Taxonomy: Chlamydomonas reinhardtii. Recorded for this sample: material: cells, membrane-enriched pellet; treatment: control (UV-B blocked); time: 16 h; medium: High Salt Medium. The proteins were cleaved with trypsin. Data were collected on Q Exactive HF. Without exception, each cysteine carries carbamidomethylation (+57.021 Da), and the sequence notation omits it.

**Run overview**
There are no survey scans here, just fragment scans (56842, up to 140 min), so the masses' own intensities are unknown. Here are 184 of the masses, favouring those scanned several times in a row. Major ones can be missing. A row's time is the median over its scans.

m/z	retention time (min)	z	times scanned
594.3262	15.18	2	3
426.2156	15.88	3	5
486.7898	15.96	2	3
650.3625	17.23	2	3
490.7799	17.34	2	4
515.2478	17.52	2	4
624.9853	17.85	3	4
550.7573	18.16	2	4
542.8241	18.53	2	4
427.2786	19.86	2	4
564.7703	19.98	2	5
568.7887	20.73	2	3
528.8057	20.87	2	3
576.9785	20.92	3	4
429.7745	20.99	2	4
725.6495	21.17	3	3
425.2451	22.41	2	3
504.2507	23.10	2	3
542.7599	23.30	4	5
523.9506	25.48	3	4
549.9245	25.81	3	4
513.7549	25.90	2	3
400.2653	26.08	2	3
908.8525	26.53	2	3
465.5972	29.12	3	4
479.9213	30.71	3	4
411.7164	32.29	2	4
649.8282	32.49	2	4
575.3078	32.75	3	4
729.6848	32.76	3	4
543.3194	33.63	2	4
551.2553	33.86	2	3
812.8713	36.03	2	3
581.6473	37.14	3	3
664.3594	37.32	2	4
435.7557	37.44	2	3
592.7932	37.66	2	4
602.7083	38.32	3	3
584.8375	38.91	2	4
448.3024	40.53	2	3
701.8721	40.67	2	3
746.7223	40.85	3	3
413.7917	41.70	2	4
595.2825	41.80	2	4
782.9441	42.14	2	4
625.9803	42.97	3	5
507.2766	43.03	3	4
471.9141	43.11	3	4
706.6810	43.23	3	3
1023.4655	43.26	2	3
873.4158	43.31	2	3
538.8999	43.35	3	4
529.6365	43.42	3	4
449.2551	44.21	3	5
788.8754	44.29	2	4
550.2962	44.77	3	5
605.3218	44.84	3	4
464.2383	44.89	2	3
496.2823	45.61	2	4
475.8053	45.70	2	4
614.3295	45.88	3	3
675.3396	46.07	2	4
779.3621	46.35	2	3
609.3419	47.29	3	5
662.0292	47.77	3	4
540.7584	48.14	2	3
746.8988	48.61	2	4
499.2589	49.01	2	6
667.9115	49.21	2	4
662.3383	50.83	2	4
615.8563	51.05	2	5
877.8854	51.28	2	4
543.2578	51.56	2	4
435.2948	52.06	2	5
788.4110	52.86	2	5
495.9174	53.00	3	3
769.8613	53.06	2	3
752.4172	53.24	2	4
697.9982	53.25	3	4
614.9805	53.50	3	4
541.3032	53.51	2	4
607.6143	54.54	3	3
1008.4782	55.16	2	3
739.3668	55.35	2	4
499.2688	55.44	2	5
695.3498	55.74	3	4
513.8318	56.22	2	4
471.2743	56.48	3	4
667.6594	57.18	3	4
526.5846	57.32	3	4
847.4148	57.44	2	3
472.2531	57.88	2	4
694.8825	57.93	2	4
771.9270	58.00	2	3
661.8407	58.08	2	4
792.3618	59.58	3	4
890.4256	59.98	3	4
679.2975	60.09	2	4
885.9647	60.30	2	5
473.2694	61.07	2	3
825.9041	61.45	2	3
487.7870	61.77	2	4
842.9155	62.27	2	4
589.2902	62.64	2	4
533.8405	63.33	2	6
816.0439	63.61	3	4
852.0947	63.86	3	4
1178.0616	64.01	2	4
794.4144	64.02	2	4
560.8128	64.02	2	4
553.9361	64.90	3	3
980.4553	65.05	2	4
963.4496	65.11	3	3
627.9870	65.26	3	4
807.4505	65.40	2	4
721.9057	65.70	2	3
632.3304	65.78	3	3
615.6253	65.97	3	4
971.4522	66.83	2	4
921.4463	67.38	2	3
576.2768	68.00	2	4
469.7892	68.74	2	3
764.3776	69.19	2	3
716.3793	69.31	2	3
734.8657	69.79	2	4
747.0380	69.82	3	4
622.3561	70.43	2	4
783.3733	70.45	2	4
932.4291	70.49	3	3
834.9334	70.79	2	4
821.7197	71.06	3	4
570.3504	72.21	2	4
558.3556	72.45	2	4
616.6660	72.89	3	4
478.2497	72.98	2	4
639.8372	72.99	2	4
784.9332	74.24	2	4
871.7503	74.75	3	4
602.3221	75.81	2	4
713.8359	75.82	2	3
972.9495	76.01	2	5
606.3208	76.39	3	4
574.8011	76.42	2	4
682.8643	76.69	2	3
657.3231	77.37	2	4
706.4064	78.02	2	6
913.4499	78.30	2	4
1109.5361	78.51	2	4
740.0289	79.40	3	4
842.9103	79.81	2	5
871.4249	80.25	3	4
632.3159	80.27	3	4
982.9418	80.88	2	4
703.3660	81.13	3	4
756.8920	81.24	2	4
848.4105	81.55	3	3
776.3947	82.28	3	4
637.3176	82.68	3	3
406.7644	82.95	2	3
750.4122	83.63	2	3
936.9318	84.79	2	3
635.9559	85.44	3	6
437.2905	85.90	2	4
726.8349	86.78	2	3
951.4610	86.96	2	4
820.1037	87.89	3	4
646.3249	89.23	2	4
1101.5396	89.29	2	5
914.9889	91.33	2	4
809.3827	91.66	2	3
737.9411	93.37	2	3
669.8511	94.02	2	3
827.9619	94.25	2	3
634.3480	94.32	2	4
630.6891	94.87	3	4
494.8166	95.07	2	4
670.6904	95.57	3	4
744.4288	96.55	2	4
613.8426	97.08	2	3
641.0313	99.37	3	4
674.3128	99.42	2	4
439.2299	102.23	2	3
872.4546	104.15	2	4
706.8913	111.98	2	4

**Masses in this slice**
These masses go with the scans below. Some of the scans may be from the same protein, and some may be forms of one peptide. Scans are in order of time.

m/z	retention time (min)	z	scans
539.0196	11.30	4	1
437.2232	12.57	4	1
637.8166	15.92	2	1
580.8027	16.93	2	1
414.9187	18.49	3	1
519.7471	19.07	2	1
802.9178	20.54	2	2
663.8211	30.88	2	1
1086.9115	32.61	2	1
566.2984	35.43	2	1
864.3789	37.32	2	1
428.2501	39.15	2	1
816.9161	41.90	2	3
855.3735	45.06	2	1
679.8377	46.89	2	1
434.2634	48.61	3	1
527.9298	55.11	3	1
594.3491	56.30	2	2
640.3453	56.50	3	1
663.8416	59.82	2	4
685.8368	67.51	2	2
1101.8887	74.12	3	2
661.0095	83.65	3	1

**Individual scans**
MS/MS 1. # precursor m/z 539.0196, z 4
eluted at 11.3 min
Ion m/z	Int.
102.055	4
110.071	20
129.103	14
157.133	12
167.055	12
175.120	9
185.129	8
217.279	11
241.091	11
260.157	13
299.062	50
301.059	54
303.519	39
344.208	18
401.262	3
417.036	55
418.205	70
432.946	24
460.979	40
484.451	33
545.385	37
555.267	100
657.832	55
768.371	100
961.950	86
Best match: ALEHGTAAAAGHGAVAAAAHGGER
P(correct): 90%
Interpreted peaks: 768.371 = y8, 555.267 = y5, 418.205 = y4, 657.832 = b15++, 110.071 = Imm-H, 157.133 = a2, 175.120 = y1, 185.129 = b2, 102.055 = Imm-E

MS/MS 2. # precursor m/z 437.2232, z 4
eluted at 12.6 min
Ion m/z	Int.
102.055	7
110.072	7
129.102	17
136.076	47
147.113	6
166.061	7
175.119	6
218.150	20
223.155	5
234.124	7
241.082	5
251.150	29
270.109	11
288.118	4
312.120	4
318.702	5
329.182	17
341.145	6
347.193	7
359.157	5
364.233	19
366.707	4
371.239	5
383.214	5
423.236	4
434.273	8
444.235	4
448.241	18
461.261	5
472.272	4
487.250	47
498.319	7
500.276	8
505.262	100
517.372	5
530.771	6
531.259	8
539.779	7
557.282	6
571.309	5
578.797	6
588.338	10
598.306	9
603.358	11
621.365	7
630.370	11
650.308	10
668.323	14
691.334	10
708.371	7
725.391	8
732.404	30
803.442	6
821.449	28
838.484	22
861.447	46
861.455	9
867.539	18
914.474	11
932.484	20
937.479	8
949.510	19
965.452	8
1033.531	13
Best match: IHLKEEAQEYGTEAK
P(correct): 99%
Interpreted peaks: 505.262 = y5, 136.076 = Imm-Y, 487.250 = y5-H2O, 732.404 = b6-H2O, 251.150 = b2, 821.449 = b7, 932.484 = b8-NH3, 218.150 = y2, 364.233 = b3, 949.510 = b8, 448.241 = y4, 129.102 = y1-H2O, 329.182 = y3-H2O, 668.323 = y6, 603.358 = b5-H2O, 270.109 = internal-GTE-H2O, 691.334 = b12-H2O++, 650.308 = y6-H2O, 539.779 = b9++, 347.193 = y3, 621.365 = b5, 102.055 = Imm-E, 110.072 = Imm-H, 803.442 = b7-H2O, 147.113 = y1, 530.771 = b9-H2O++, 223.155 = a2, 359.157 = internal-GTEA, 366.707 = b6-H2O++, 288.118 = internal-GTE

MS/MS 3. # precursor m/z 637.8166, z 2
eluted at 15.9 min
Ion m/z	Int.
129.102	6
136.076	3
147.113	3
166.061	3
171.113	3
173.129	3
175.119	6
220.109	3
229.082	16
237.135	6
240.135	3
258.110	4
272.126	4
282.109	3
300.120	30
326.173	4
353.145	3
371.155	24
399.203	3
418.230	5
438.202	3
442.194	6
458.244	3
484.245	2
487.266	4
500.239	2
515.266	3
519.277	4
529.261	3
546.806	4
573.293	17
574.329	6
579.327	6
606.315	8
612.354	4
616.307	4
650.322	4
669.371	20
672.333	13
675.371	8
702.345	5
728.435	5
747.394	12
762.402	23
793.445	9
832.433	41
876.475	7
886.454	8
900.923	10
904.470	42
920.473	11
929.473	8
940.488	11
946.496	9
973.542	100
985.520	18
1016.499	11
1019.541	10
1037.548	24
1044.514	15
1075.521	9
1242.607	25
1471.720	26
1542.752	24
Best match: (+27.99)-EAAAAASTGVEAAK
P(correct): 90%
Interpreted peaks: 904.470 = y10, 300.120 = b3, 371.155 = b4, 762.402 = y8, 229.082 = b2, 886.454 = y10-H2O, 675.371 = y7, 129.102 = y1-H2O, 442.194 = b5, 418.230 = y4, 272.126 = a3, 515.266 = y12-NH3++, 147.113 = y1, 353.145 = b4-H2O, 282.109 = b3-H2O

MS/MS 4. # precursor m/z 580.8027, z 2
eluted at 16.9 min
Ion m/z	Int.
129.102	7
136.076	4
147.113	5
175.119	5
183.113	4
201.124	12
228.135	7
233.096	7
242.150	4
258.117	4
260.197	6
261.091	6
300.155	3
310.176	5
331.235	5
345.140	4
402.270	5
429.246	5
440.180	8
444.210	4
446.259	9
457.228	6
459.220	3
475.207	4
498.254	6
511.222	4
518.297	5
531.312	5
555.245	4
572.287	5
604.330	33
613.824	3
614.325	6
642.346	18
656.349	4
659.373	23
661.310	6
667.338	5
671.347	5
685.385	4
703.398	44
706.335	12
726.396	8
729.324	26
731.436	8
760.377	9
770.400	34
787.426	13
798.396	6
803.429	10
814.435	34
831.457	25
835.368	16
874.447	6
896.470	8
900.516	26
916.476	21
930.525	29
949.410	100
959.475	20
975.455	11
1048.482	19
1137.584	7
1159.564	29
Best match: EMLQQEAALK
P(correct): 99%
Interpreted peaks: 770.400 = y7-NH3, 900.516 = y8, 659.373 = y6, 642.346 = y6-NH3, 787.426 = y7, 233.096 = a2, 129.102 = y1-H2O, 260.197 = y2, 261.091 = b2, 572.287 = prec-NH3++, 531.312 = y5, 402.270 = y4, 147.113 = y1, 331.235 = y3
Probably mixed in: IVGYCAHWR [z=2] - 175.119 = y1, 498.254 = y3, 729.324 = y5, 949.410 = y7, 1048.482 = y8

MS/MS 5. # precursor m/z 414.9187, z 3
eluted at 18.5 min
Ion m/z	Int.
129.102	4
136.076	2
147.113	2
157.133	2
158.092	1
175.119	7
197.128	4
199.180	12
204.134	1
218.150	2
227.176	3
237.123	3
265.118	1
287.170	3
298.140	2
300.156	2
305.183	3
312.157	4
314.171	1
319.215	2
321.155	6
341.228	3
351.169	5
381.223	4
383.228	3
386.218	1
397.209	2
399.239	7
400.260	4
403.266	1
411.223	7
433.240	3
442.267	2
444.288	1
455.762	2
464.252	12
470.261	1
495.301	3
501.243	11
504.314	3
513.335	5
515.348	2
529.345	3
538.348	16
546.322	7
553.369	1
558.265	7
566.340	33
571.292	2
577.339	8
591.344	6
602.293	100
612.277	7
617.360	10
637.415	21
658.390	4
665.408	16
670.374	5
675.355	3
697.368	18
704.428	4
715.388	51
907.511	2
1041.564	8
Best match: LKAELAALQSAK
P(correct): 90%
Interpreted peaks: 617.360 = y6, 546.322 = y5, 129.102 = y1-H2O, 433.240 = y4, 305.183 = y3, 287.170 = y3-H2O, 218.150 = y2, 147.113 = y1, 442.267 = b4
Probably mixed in: ALRPGAVILM(+15.99)GK [z=3] - 204.134 = y2, 341.228 = b3, 351.169 = y3, 464.252 = y4, 495.301 = b5, 566.340 = b6, 577.339 = y5, 665.408 = b7

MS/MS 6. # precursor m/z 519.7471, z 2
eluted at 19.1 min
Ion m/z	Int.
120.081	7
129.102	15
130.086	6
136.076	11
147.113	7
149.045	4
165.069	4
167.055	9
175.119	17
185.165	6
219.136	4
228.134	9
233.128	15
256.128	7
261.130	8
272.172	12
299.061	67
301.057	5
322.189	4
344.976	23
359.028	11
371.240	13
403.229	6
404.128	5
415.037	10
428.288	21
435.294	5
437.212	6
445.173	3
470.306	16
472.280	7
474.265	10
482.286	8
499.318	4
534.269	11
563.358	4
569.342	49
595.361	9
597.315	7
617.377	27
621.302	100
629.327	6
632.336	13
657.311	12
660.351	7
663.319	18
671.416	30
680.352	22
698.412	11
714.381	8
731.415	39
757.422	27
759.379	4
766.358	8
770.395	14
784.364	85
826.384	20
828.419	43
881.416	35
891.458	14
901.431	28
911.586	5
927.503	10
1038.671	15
Best match: M(+15.99)CNFVVPR
P(correct): 90%
Interpreted peaks: 731.415 = y6, 617.377 = y5, 175.119 = y1, 470.306 = y4, 891.458 = y7, 371.240 = y3, 272.172 = y2, 120.081 = Imm-F
Probably mixed in: SAPYSMIDR [z=2] - 256.128 = b3, 403.229 = y3, 534.269 = y4, 621.302 = y5, 784.364 = y6, 881.416 = y7

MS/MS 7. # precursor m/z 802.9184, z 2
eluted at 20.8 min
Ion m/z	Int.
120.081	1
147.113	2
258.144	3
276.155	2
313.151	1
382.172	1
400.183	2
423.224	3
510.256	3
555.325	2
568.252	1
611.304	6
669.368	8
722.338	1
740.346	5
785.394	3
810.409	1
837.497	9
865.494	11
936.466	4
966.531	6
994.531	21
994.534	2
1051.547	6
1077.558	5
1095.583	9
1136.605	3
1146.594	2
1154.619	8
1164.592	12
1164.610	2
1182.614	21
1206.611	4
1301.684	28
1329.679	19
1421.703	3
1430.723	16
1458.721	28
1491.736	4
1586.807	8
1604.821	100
Best match: IAVDRNPVETSFEK
P(correct): 99%
Interpreted peaks: 1604.821 = prec, 1301.684 = a12, 1458.721 = b13, 994.531 = b9, 1182.614 = b11, 1329.679 = b12, 1430.723 = a13, 1164.592 = b11-H2O, 865.494 = b8, 1095.583 = b10, 837.497 = a8, 1154.619 = a11, 669.368 = b6, 611.304 = y5, 966.531 = a9, 740.346 = y6, 936.466 = y8, 1206.611 = y10, 1491.736 = y13, 510.256 = y4, 423.224 = y3, 258.144 = y2-H2O, 276.155 = y2, 555.325 = b5, 147.113 = y1, 120.081 = Imm-F, 722.338 = y6-H2O

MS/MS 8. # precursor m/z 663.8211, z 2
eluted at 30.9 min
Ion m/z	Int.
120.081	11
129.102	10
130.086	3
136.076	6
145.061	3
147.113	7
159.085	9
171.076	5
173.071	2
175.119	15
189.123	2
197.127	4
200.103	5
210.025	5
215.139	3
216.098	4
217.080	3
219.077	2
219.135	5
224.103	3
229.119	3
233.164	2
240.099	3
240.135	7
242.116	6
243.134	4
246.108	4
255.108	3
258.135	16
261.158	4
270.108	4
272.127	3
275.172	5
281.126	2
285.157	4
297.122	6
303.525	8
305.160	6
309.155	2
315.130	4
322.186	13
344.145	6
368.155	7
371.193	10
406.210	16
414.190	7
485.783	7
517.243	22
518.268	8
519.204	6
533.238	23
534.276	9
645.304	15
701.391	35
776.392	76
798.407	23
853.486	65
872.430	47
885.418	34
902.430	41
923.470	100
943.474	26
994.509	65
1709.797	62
Best match: SGTSAFLEQMQK
P(correct): 99%
Interpreted peaks: 923.470 = y7, 776.392 = y6, 994.509 = y8, 533.238 = b6-H2O, 517.243 = y4-NH3, 406.210 = y3, 645.304 = y5-H2O, 120.081 = Imm-F, 129.102 = y1-H2O, 371.193 = internal-LEQ, 534.276 = y4, 147.113 = y1, 275.172 = y2, 315.130 = b4-H2O, 246.108 = b3, 130.086 = y1-NH3, 145.061 = b2

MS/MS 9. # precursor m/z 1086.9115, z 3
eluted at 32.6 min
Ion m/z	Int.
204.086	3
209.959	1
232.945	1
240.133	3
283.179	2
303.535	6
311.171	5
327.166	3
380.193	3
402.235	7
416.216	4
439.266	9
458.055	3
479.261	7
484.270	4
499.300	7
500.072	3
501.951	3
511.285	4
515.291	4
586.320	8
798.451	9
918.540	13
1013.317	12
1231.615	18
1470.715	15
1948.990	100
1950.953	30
Best match: AATTALGITAPAAAKPPAAAAPAAGPTPTSAM(+15.99)APASK via the M+1 peak
P(correct): 60%
Interpreted peaks: 1948.990 = y22, 1231.615 = y13, 1470.715 = y16, 439.266 = internal-PAAAK, 586.320 = b7, 402.235 = y4, 479.261 = internal-PPAAAA, 311.171 = internal-APAA, 511.285 = b6-H2O, 416.216 = b5, 327.166 = b4-H2O, 240.133 = internal-APA

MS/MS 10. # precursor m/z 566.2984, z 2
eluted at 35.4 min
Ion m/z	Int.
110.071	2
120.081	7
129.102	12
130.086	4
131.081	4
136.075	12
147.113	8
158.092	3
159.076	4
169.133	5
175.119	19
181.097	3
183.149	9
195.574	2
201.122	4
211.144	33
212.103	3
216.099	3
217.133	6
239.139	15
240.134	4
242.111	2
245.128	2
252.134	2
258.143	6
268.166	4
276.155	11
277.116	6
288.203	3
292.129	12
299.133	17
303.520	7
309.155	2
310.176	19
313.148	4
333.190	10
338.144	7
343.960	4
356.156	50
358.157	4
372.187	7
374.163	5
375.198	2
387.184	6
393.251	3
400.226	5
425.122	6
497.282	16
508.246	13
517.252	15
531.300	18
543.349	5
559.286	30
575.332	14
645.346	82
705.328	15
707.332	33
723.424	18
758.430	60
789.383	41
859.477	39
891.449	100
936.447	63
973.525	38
Best match: SANTINGWLR
P(correct): 99%
Interpreted peaks: 645.346 = y5, 758.430 = y6, 356.156 = b4-H2O, 859.477 = y7, 973.525 = y8, 175.119 = y1, 531.300 = y4, 374.163 = b4, 159.076 = b2, 131.081 = a2, 288.203 = y2, 158.092 = y1-NH3

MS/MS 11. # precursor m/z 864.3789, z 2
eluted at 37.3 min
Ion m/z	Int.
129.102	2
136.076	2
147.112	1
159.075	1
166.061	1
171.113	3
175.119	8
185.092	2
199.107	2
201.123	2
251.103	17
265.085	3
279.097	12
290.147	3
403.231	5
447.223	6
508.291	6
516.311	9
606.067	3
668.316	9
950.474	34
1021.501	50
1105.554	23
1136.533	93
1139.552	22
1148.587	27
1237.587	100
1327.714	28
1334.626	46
Best match: DYDPTN(+0.98)NYNNLLDR
P(correct): 95%
Interpreted peaks: 1237.587 = y10, 1136.533 = y9, 1021.501 = y8, 1334.626 = y11, 251.103 = a2, 279.097 = b2, 516.311 = y4, 175.119 = y1, 403.231 = y3, 171.113 = internal-PT-CO, 290.147 = y2, 199.107 = internal-PT, 136.076 = Imm-Y

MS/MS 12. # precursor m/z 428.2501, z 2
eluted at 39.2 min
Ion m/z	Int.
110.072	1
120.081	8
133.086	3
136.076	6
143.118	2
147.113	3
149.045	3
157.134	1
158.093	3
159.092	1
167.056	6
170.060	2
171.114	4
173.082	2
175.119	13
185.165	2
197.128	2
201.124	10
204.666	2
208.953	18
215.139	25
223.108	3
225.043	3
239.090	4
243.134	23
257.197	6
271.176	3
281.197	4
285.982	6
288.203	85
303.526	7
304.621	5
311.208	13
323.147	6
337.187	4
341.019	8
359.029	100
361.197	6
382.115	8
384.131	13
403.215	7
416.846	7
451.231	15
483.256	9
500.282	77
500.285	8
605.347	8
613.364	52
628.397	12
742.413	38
Best match: LEIPDLR
P(correct): 99%
Interpreted peaks: 288.203 = y2, 500.282 = y4, 613.364 = y5, 742.413 = y6, 215.139 = a2, 243.134 = b2, 175.119 = y1, 483.256 = y4-NH3, 158.093 = y1-NH3, 271.176 = y2-NH3

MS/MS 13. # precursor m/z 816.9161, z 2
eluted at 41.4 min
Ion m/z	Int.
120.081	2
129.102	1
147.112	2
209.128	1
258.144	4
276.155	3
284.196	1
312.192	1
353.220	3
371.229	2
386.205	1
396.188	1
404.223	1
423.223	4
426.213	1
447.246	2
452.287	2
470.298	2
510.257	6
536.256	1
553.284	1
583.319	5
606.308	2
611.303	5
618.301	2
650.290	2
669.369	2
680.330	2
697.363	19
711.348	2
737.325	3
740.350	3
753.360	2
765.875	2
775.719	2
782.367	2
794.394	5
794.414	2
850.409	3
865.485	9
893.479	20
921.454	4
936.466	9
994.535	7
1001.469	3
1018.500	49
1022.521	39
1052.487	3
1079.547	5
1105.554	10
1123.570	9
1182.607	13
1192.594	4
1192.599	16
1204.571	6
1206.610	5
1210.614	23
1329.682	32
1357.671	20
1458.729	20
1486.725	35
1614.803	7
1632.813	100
Compared with scan 7, this peptide measures about 28.00 Da heavier. The peaks in common include scan 7's y1, y2, y3, y4, y5, y6, y8 and y10. Moved by the same mass: scan 7's b5 to 583.319, b6 to 697.363, b8 to 893.479, b9 to 1022.521, b10 to 1123.570.
Best match: (+27.99)-IAVDRNPVETSFEK
P(correct): 85%
Interpreted peaks: 1632.813 = prec, 1022.521 = b9, 1486.725 = b13, 1329.682 = a12, 1210.614 = b11, 1458.729 = a13, 1357.671 = b12, 893.479 = b8, 697.363 = b6, 1182.607 = a11, 1105.554 = b10-H2O, 865.485 = a8, 936.466 = y8, 1123.570 = b10, 994.535 = a9, 510.257 = y4, 1206.610 = y10, 611.303 = y5, 583.319 = b5, 423.223 = y3, 258.144 = y2-H2O, 1192.594 = b11-H2O, 740.350 = y6, 276.155 = y2, 669.369 = a6, 147.112 = y1, 120.081 = Imm-F, 794.414 = b7, 680.330 = b6-NH3, 447.246 = b8++, 129.102 = y1-H2O, 312.192 = b3, 284.196 = a3, 553.284 = b10-H2O++

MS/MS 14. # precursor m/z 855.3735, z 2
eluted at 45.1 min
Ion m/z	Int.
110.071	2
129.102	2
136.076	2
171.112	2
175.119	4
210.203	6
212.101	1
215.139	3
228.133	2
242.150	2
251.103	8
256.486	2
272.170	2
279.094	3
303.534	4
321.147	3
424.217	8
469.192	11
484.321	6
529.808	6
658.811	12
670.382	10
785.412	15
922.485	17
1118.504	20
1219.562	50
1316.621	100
Best match: DYDPTNNYNN(-17.03)LLDR
P(correct): 10%
Next best: DYDPTN(-17.03)NYNNLLDR (10%); DYDPTNN(-17.03)YNNLLDR (10%); DYDPTNNYN(-17.03)NLLDR (10%)
The doubt is over which residue is modified.
Interpreted peaks under the best match: 1316.621 = y11, 1219.562 = y10, 1118.504 = y9, 658.811 = y11++, 251.103 = a2, 175.119 = y1, 279.094 = b2, 136.076 = Imm-Y

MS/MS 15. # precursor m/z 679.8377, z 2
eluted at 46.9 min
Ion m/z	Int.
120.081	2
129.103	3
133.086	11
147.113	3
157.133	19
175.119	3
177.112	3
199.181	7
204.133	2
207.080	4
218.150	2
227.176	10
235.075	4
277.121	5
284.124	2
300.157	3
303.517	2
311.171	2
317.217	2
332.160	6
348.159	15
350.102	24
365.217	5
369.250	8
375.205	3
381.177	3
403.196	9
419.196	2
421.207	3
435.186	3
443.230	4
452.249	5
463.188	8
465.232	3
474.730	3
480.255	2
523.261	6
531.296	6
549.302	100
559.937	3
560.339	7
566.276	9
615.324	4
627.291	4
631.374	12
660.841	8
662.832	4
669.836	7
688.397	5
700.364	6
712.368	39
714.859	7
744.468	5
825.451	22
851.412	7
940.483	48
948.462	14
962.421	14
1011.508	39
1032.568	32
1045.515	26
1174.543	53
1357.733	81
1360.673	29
Best match: AIM(+31.99)ADLYPSFAK
P(correct): 90%
Interpreted peaks: 549.302 = y5, 1174.543 = y10, 940.483 = y8, 712.368 = y6, 1011.508 = y9, 350.102 = internal-M(+31.99)AD, 825.451 = y7, 157.133 = a2, 348.159 = b3, 403.196 = internal-PSFA, 463.188 = internal-IM(+31.99)AD, 531.296 = y5-H2O, 332.160 = internal-PSF, 452.249 = y4, 365.217 = y3, 277.121 = internal-IM(+31.99), 207.080 = internal-M(+31.99)A-CO, 235.075 = internal-M(+31.99)A, 129.103 = y1-H2O, 147.113 = y1, 300.157 = internal-ADL, 218.150 = y2, 419.196 = b4, 120.081 = Imm-F

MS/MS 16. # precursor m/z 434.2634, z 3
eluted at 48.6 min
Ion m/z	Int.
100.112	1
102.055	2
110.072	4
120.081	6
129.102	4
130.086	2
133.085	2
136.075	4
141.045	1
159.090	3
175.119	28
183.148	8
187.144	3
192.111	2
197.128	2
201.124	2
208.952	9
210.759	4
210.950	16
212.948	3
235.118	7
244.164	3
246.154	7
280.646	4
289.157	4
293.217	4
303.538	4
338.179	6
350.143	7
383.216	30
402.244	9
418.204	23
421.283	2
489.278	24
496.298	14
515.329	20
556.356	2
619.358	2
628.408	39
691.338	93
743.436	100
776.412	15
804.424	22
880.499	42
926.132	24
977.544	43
Best match: IPLPHDLLLNR
P(correct): 99%
Interpreted peaks: 743.436 = y6, 977.544 = y8, 880.499 = y7, 628.408 = y5, 175.119 = y1, 489.278 = y8++, 515.329 = y4, 402.244 = y3, 183.148 = a2, 350.143 = internal-PHD, 235.118 = internal-PH, 289.157 = y2, 110.072 = Imm-H, 421.283 = b4

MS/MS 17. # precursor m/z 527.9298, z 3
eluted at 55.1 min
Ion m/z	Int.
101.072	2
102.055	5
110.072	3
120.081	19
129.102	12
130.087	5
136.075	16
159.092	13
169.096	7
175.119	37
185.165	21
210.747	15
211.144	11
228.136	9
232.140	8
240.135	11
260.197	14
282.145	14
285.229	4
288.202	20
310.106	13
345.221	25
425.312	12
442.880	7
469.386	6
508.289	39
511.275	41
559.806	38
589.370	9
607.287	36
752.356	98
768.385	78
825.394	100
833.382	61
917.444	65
Best match: TGDQLTTLDEYIGR
P(correct): 90%
Interpreted peaks: 752.356 = y6, 508.289 = y4, 175.119 = y1, 345.221 = y3, 136.075 = Imm-Y, 232.140 = y2, 102.055 = Imm-E, 101.072 = Imm-Q

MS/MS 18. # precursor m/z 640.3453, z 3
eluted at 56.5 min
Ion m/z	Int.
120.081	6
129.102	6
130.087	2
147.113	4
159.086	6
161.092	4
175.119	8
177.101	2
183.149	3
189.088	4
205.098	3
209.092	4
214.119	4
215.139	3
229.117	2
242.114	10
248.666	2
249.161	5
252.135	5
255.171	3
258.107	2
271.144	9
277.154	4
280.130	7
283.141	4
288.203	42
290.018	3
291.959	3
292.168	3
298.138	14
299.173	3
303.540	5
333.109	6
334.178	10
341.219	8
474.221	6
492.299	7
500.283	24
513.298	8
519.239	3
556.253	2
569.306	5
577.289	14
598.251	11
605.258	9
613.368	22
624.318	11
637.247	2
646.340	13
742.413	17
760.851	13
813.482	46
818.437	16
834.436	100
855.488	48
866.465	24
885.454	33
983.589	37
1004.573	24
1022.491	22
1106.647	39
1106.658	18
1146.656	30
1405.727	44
Relative to scan 12, the neutral mass is about 1063.53 Da heavier. Recurring here: that scan's y1, y2, y4, y5 and y6.
Best match: TSAAALGSNYKLEIPDLR
P(correct): 99%
Interpreted peaks: 855.488 = y7, 288.203 = y2, 983.589 = y8, 1146.656 = y9, 500.283 = y4, 613.368 = y5, 742.413 = y6, 242.114 = b3-H2O, 175.119 = y1, 492.299 = y8++, 161.092 = a2, 189.088 = b2, 214.119 = internal-AAA

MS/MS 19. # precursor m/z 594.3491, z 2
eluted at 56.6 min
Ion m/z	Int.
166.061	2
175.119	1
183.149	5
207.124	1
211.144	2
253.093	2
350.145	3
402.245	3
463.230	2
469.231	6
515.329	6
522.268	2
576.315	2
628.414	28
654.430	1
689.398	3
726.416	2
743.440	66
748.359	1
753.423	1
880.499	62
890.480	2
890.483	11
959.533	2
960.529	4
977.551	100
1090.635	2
Compared with scan 16, this peptide measures about 113.08 Da lighter. The peaks in common include that scan's y1, y3, y4, y5, y6, y7 and y8.
Best match: PLPHDLLLNR
P(correct): 99%
Interpreted peaks: 977.551 = y8, 743.440 = y6, 880.499 = y7, 628.414 = y5, 515.329 = y4, 183.149 = a2, 960.529 = y8-NH3, 689.398 = internal-PHDLLL, 402.245 = y3, 350.145 = internal-PHD, 959.533 = y8-H2O, 463.230 = internal-LPHD, 576.315 = internal-PHDLL, 726.416 = y6-NH3, 1090.635 = y9, 253.093 = internal-HD, 211.144 = b2, 175.119 = y1

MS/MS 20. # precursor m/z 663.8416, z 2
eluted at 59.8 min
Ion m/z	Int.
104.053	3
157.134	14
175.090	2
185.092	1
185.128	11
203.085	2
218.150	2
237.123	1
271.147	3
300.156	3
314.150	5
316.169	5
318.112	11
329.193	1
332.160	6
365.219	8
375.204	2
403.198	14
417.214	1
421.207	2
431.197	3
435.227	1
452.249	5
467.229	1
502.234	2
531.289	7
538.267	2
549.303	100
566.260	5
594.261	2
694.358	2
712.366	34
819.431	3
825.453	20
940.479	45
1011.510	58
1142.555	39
Compared with scan 15, this peptide measures about 31.99 Da lighter. Shared peaks include that scan's y2, y3, y4, y5, y6, y7, y8 and y9. Shifted by that mass: scan 15's b3 to 316.169, y10 to 1142.555.
Best match: AIMADLYPSFAK
P(correct): 99%
Interpreted peaks: 549.303 = y5, 1011.510 = y9, 940.479 = y8, 1142.555 = y10, 712.366 = y6, 825.453 = y7, 403.198 = internal-PSFA, 157.134 = a2, 318.112 = internal-MAD, 185.128 = b2, 365.219 = y3, 531.289 = y5-H2O, 332.160 = internal-PSF, 452.249 = y4, 316.169 = b3, 314.150 = internal-PSF-H2O, 300.156 = internal-ADL, 104.053 = Imm-M, 431.197 = internal-IMAD, 694.358 = y6-H2O, 175.090 = internal-MA-CO, 203.085 = internal-MA, 502.234 = b5, 218.150 = y2, 435.227 = y4-NH3, 185.092 = internal-PS

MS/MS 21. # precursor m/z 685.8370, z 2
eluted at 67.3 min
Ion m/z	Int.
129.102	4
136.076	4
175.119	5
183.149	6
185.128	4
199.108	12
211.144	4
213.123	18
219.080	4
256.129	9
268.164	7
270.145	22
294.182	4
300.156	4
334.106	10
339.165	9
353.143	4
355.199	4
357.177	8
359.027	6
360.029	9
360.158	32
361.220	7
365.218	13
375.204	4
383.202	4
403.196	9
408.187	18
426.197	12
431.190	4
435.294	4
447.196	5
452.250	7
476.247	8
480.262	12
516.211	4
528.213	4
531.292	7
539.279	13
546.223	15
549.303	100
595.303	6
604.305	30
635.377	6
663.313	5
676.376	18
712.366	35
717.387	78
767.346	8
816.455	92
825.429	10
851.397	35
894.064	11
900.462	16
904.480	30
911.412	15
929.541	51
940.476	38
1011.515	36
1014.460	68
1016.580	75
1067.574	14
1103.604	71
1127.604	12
Relative to scan 20, this peptide measures about 43.99 Da heavier. Shared peaks include scan 20's y3, y4, y5, y6, y8 and y9. Moved by the same mass: that scan's b3 to 360.158, b5 to 546.223.
Best match: (+27.99)-AIM(+15.99)ADLYPSFAK
P(correct): 80%
Interpreted peaks: 549.303 = y5, 940.476 = y8, 1011.515 = y9, 712.366 = y6, 360.158 = b3, 213.123 = b2, 546.223 = b5, 365.218 = y3, 334.106 = internal-M(+15.99)AD, 403.196 = internal-PSFA, 452.250 = y4, 531.292 = y5-H2O, 185.128 = a2, 129.102 = y1-H2O, 528.213 = b5-H2O, 136.076 = Imm-Y, 300.156 = internal-ADL

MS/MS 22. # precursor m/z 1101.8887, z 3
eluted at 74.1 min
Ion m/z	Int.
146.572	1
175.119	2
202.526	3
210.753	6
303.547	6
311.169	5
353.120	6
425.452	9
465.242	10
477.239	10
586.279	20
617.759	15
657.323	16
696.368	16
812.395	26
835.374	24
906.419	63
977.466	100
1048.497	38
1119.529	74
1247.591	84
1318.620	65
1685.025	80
Best match: AAATATTSTATVATAAPAAAATAAAGAAAAAADTASGSAR
P(correct): 60%
Interpreted peaks: 977.466 = y11, 1247.591 = y15, 1119.529 = y13, 1318.620 = y16, 906.419 = y10, 1048.497 = y12, 835.374 = y9, 657.323 = b8-H2O, 477.239 = y5, 311.169 = internal-AAPA, 175.119 = y1

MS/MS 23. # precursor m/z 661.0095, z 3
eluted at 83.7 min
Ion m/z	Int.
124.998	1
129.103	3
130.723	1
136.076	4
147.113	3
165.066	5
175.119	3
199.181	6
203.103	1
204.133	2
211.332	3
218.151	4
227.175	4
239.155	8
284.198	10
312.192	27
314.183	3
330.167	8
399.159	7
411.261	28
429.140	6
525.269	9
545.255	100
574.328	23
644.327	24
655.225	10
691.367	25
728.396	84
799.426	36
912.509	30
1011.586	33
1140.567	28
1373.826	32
Best match: LLYETALLESGFVPDDAK
P(correct): 90%
Interpreted peaks: 545.255 = y5, 691.367 = b6, 644.327 = y6, 330.167 = internal-LES, 199.181 = a2, 218.151 = y2, 227.175 = b2, 136.076 = Imm-Y, 147.113 = y1, 129.103 = y1-H2O

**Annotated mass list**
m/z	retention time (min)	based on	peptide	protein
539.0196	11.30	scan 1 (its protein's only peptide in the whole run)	ALEHGTAAAAGHGAVAAAAHGGER	Uncharacterized protein (A0A2K3CQY6) (rests on one peptide)
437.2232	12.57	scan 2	IHLKEEAQEYGTEAK	HSP90B
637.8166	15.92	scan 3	(+27.99)-EAAAAASTGVEAAK	Uncharacterized protein (A0A2K3CN34)
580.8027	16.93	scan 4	EMLQQEAALK	HSP90B
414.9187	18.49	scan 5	LKAELAALQSAK	CR008 protein (Q84X79)
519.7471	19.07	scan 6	M(+15.99)CNFVVPR	V-type proton ATPase subunit C (A8HYU2)
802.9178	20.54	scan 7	IAVDRNPVETSFEK	psaA
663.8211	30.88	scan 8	SGTSAFLEQMQK	HSP90B
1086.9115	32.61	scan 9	AATTALGITAPAAAKPPAAAAPAAGPTPTSAM(+15.99)APASK via the M+1 peak (uncertain)	Uncharacterized protein (A0A2K3CN34), if the peptide is right
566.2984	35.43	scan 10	SANTINGWLR	psaA
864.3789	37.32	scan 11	DYDPTN(+0.98)NYNNLLDR	psaA
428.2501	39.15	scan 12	LEIPDLR	V-type proton ATPase subunit C (A8HYU2)
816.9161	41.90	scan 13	(+27.99)-IAVDRNPVETSFEK	psaA
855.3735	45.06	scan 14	DYDPTNNYNN(-17.03)LLDR (only a guess)	psaA, if the peptide is right
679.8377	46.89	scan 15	AIM(+31.99)ADLYPSFAK	psaA
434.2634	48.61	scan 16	IPLPHDLLLNR	psaA
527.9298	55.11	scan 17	TGDQLTTLDEYIGR	HSP90B
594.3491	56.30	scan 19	PLPHDLLLNR	psaA
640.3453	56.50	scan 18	TSAAALGSNYKLEIPDLR	V-type proton ATPase subunit C (A8HYU2)
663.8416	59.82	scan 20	AIMADLYPSFAK	psaA
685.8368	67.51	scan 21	(+27.99)-AIM(+15.99)ADLYPSFAK (uncertain)	psaA, if the peptide is right
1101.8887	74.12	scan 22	AAATATTSTATVATAAPAAAATAAAGAAAAAADTASGSAR (uncertain)	Uncharacterized protein (A0A2K3CN34), if the peptide is right
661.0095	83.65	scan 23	LLYETALLESGFVPDDAK	HSP90B

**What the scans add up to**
- Scans 2, 4, 8, 17 and 23: 5 peptides of Heat shock protein 90B (HSP90B, A0A220IUF1). These scans cover residues 167-178, 243-257, 452-461, 542-555 and 741-758 of its 819 residues.
- Scans 6, 12 and 18: 3 peptides of V-type proton ATPase subunit C (CHLRE_06g250250v5, A8HYU2). These scans cover residues 26-43 and 199-206 of its 373 residues.
- Scans 7, 10, 11, 13, 15, 16, 19 and 20: 6 peptides of Photosystem I P700 chlorophyll a apoprotein A1 (psaA, P12154). These scans cover residues 15-28, 237-259, 416-429 and 638-647 of its 751 residues. Scans 14 and 21 may belong here too.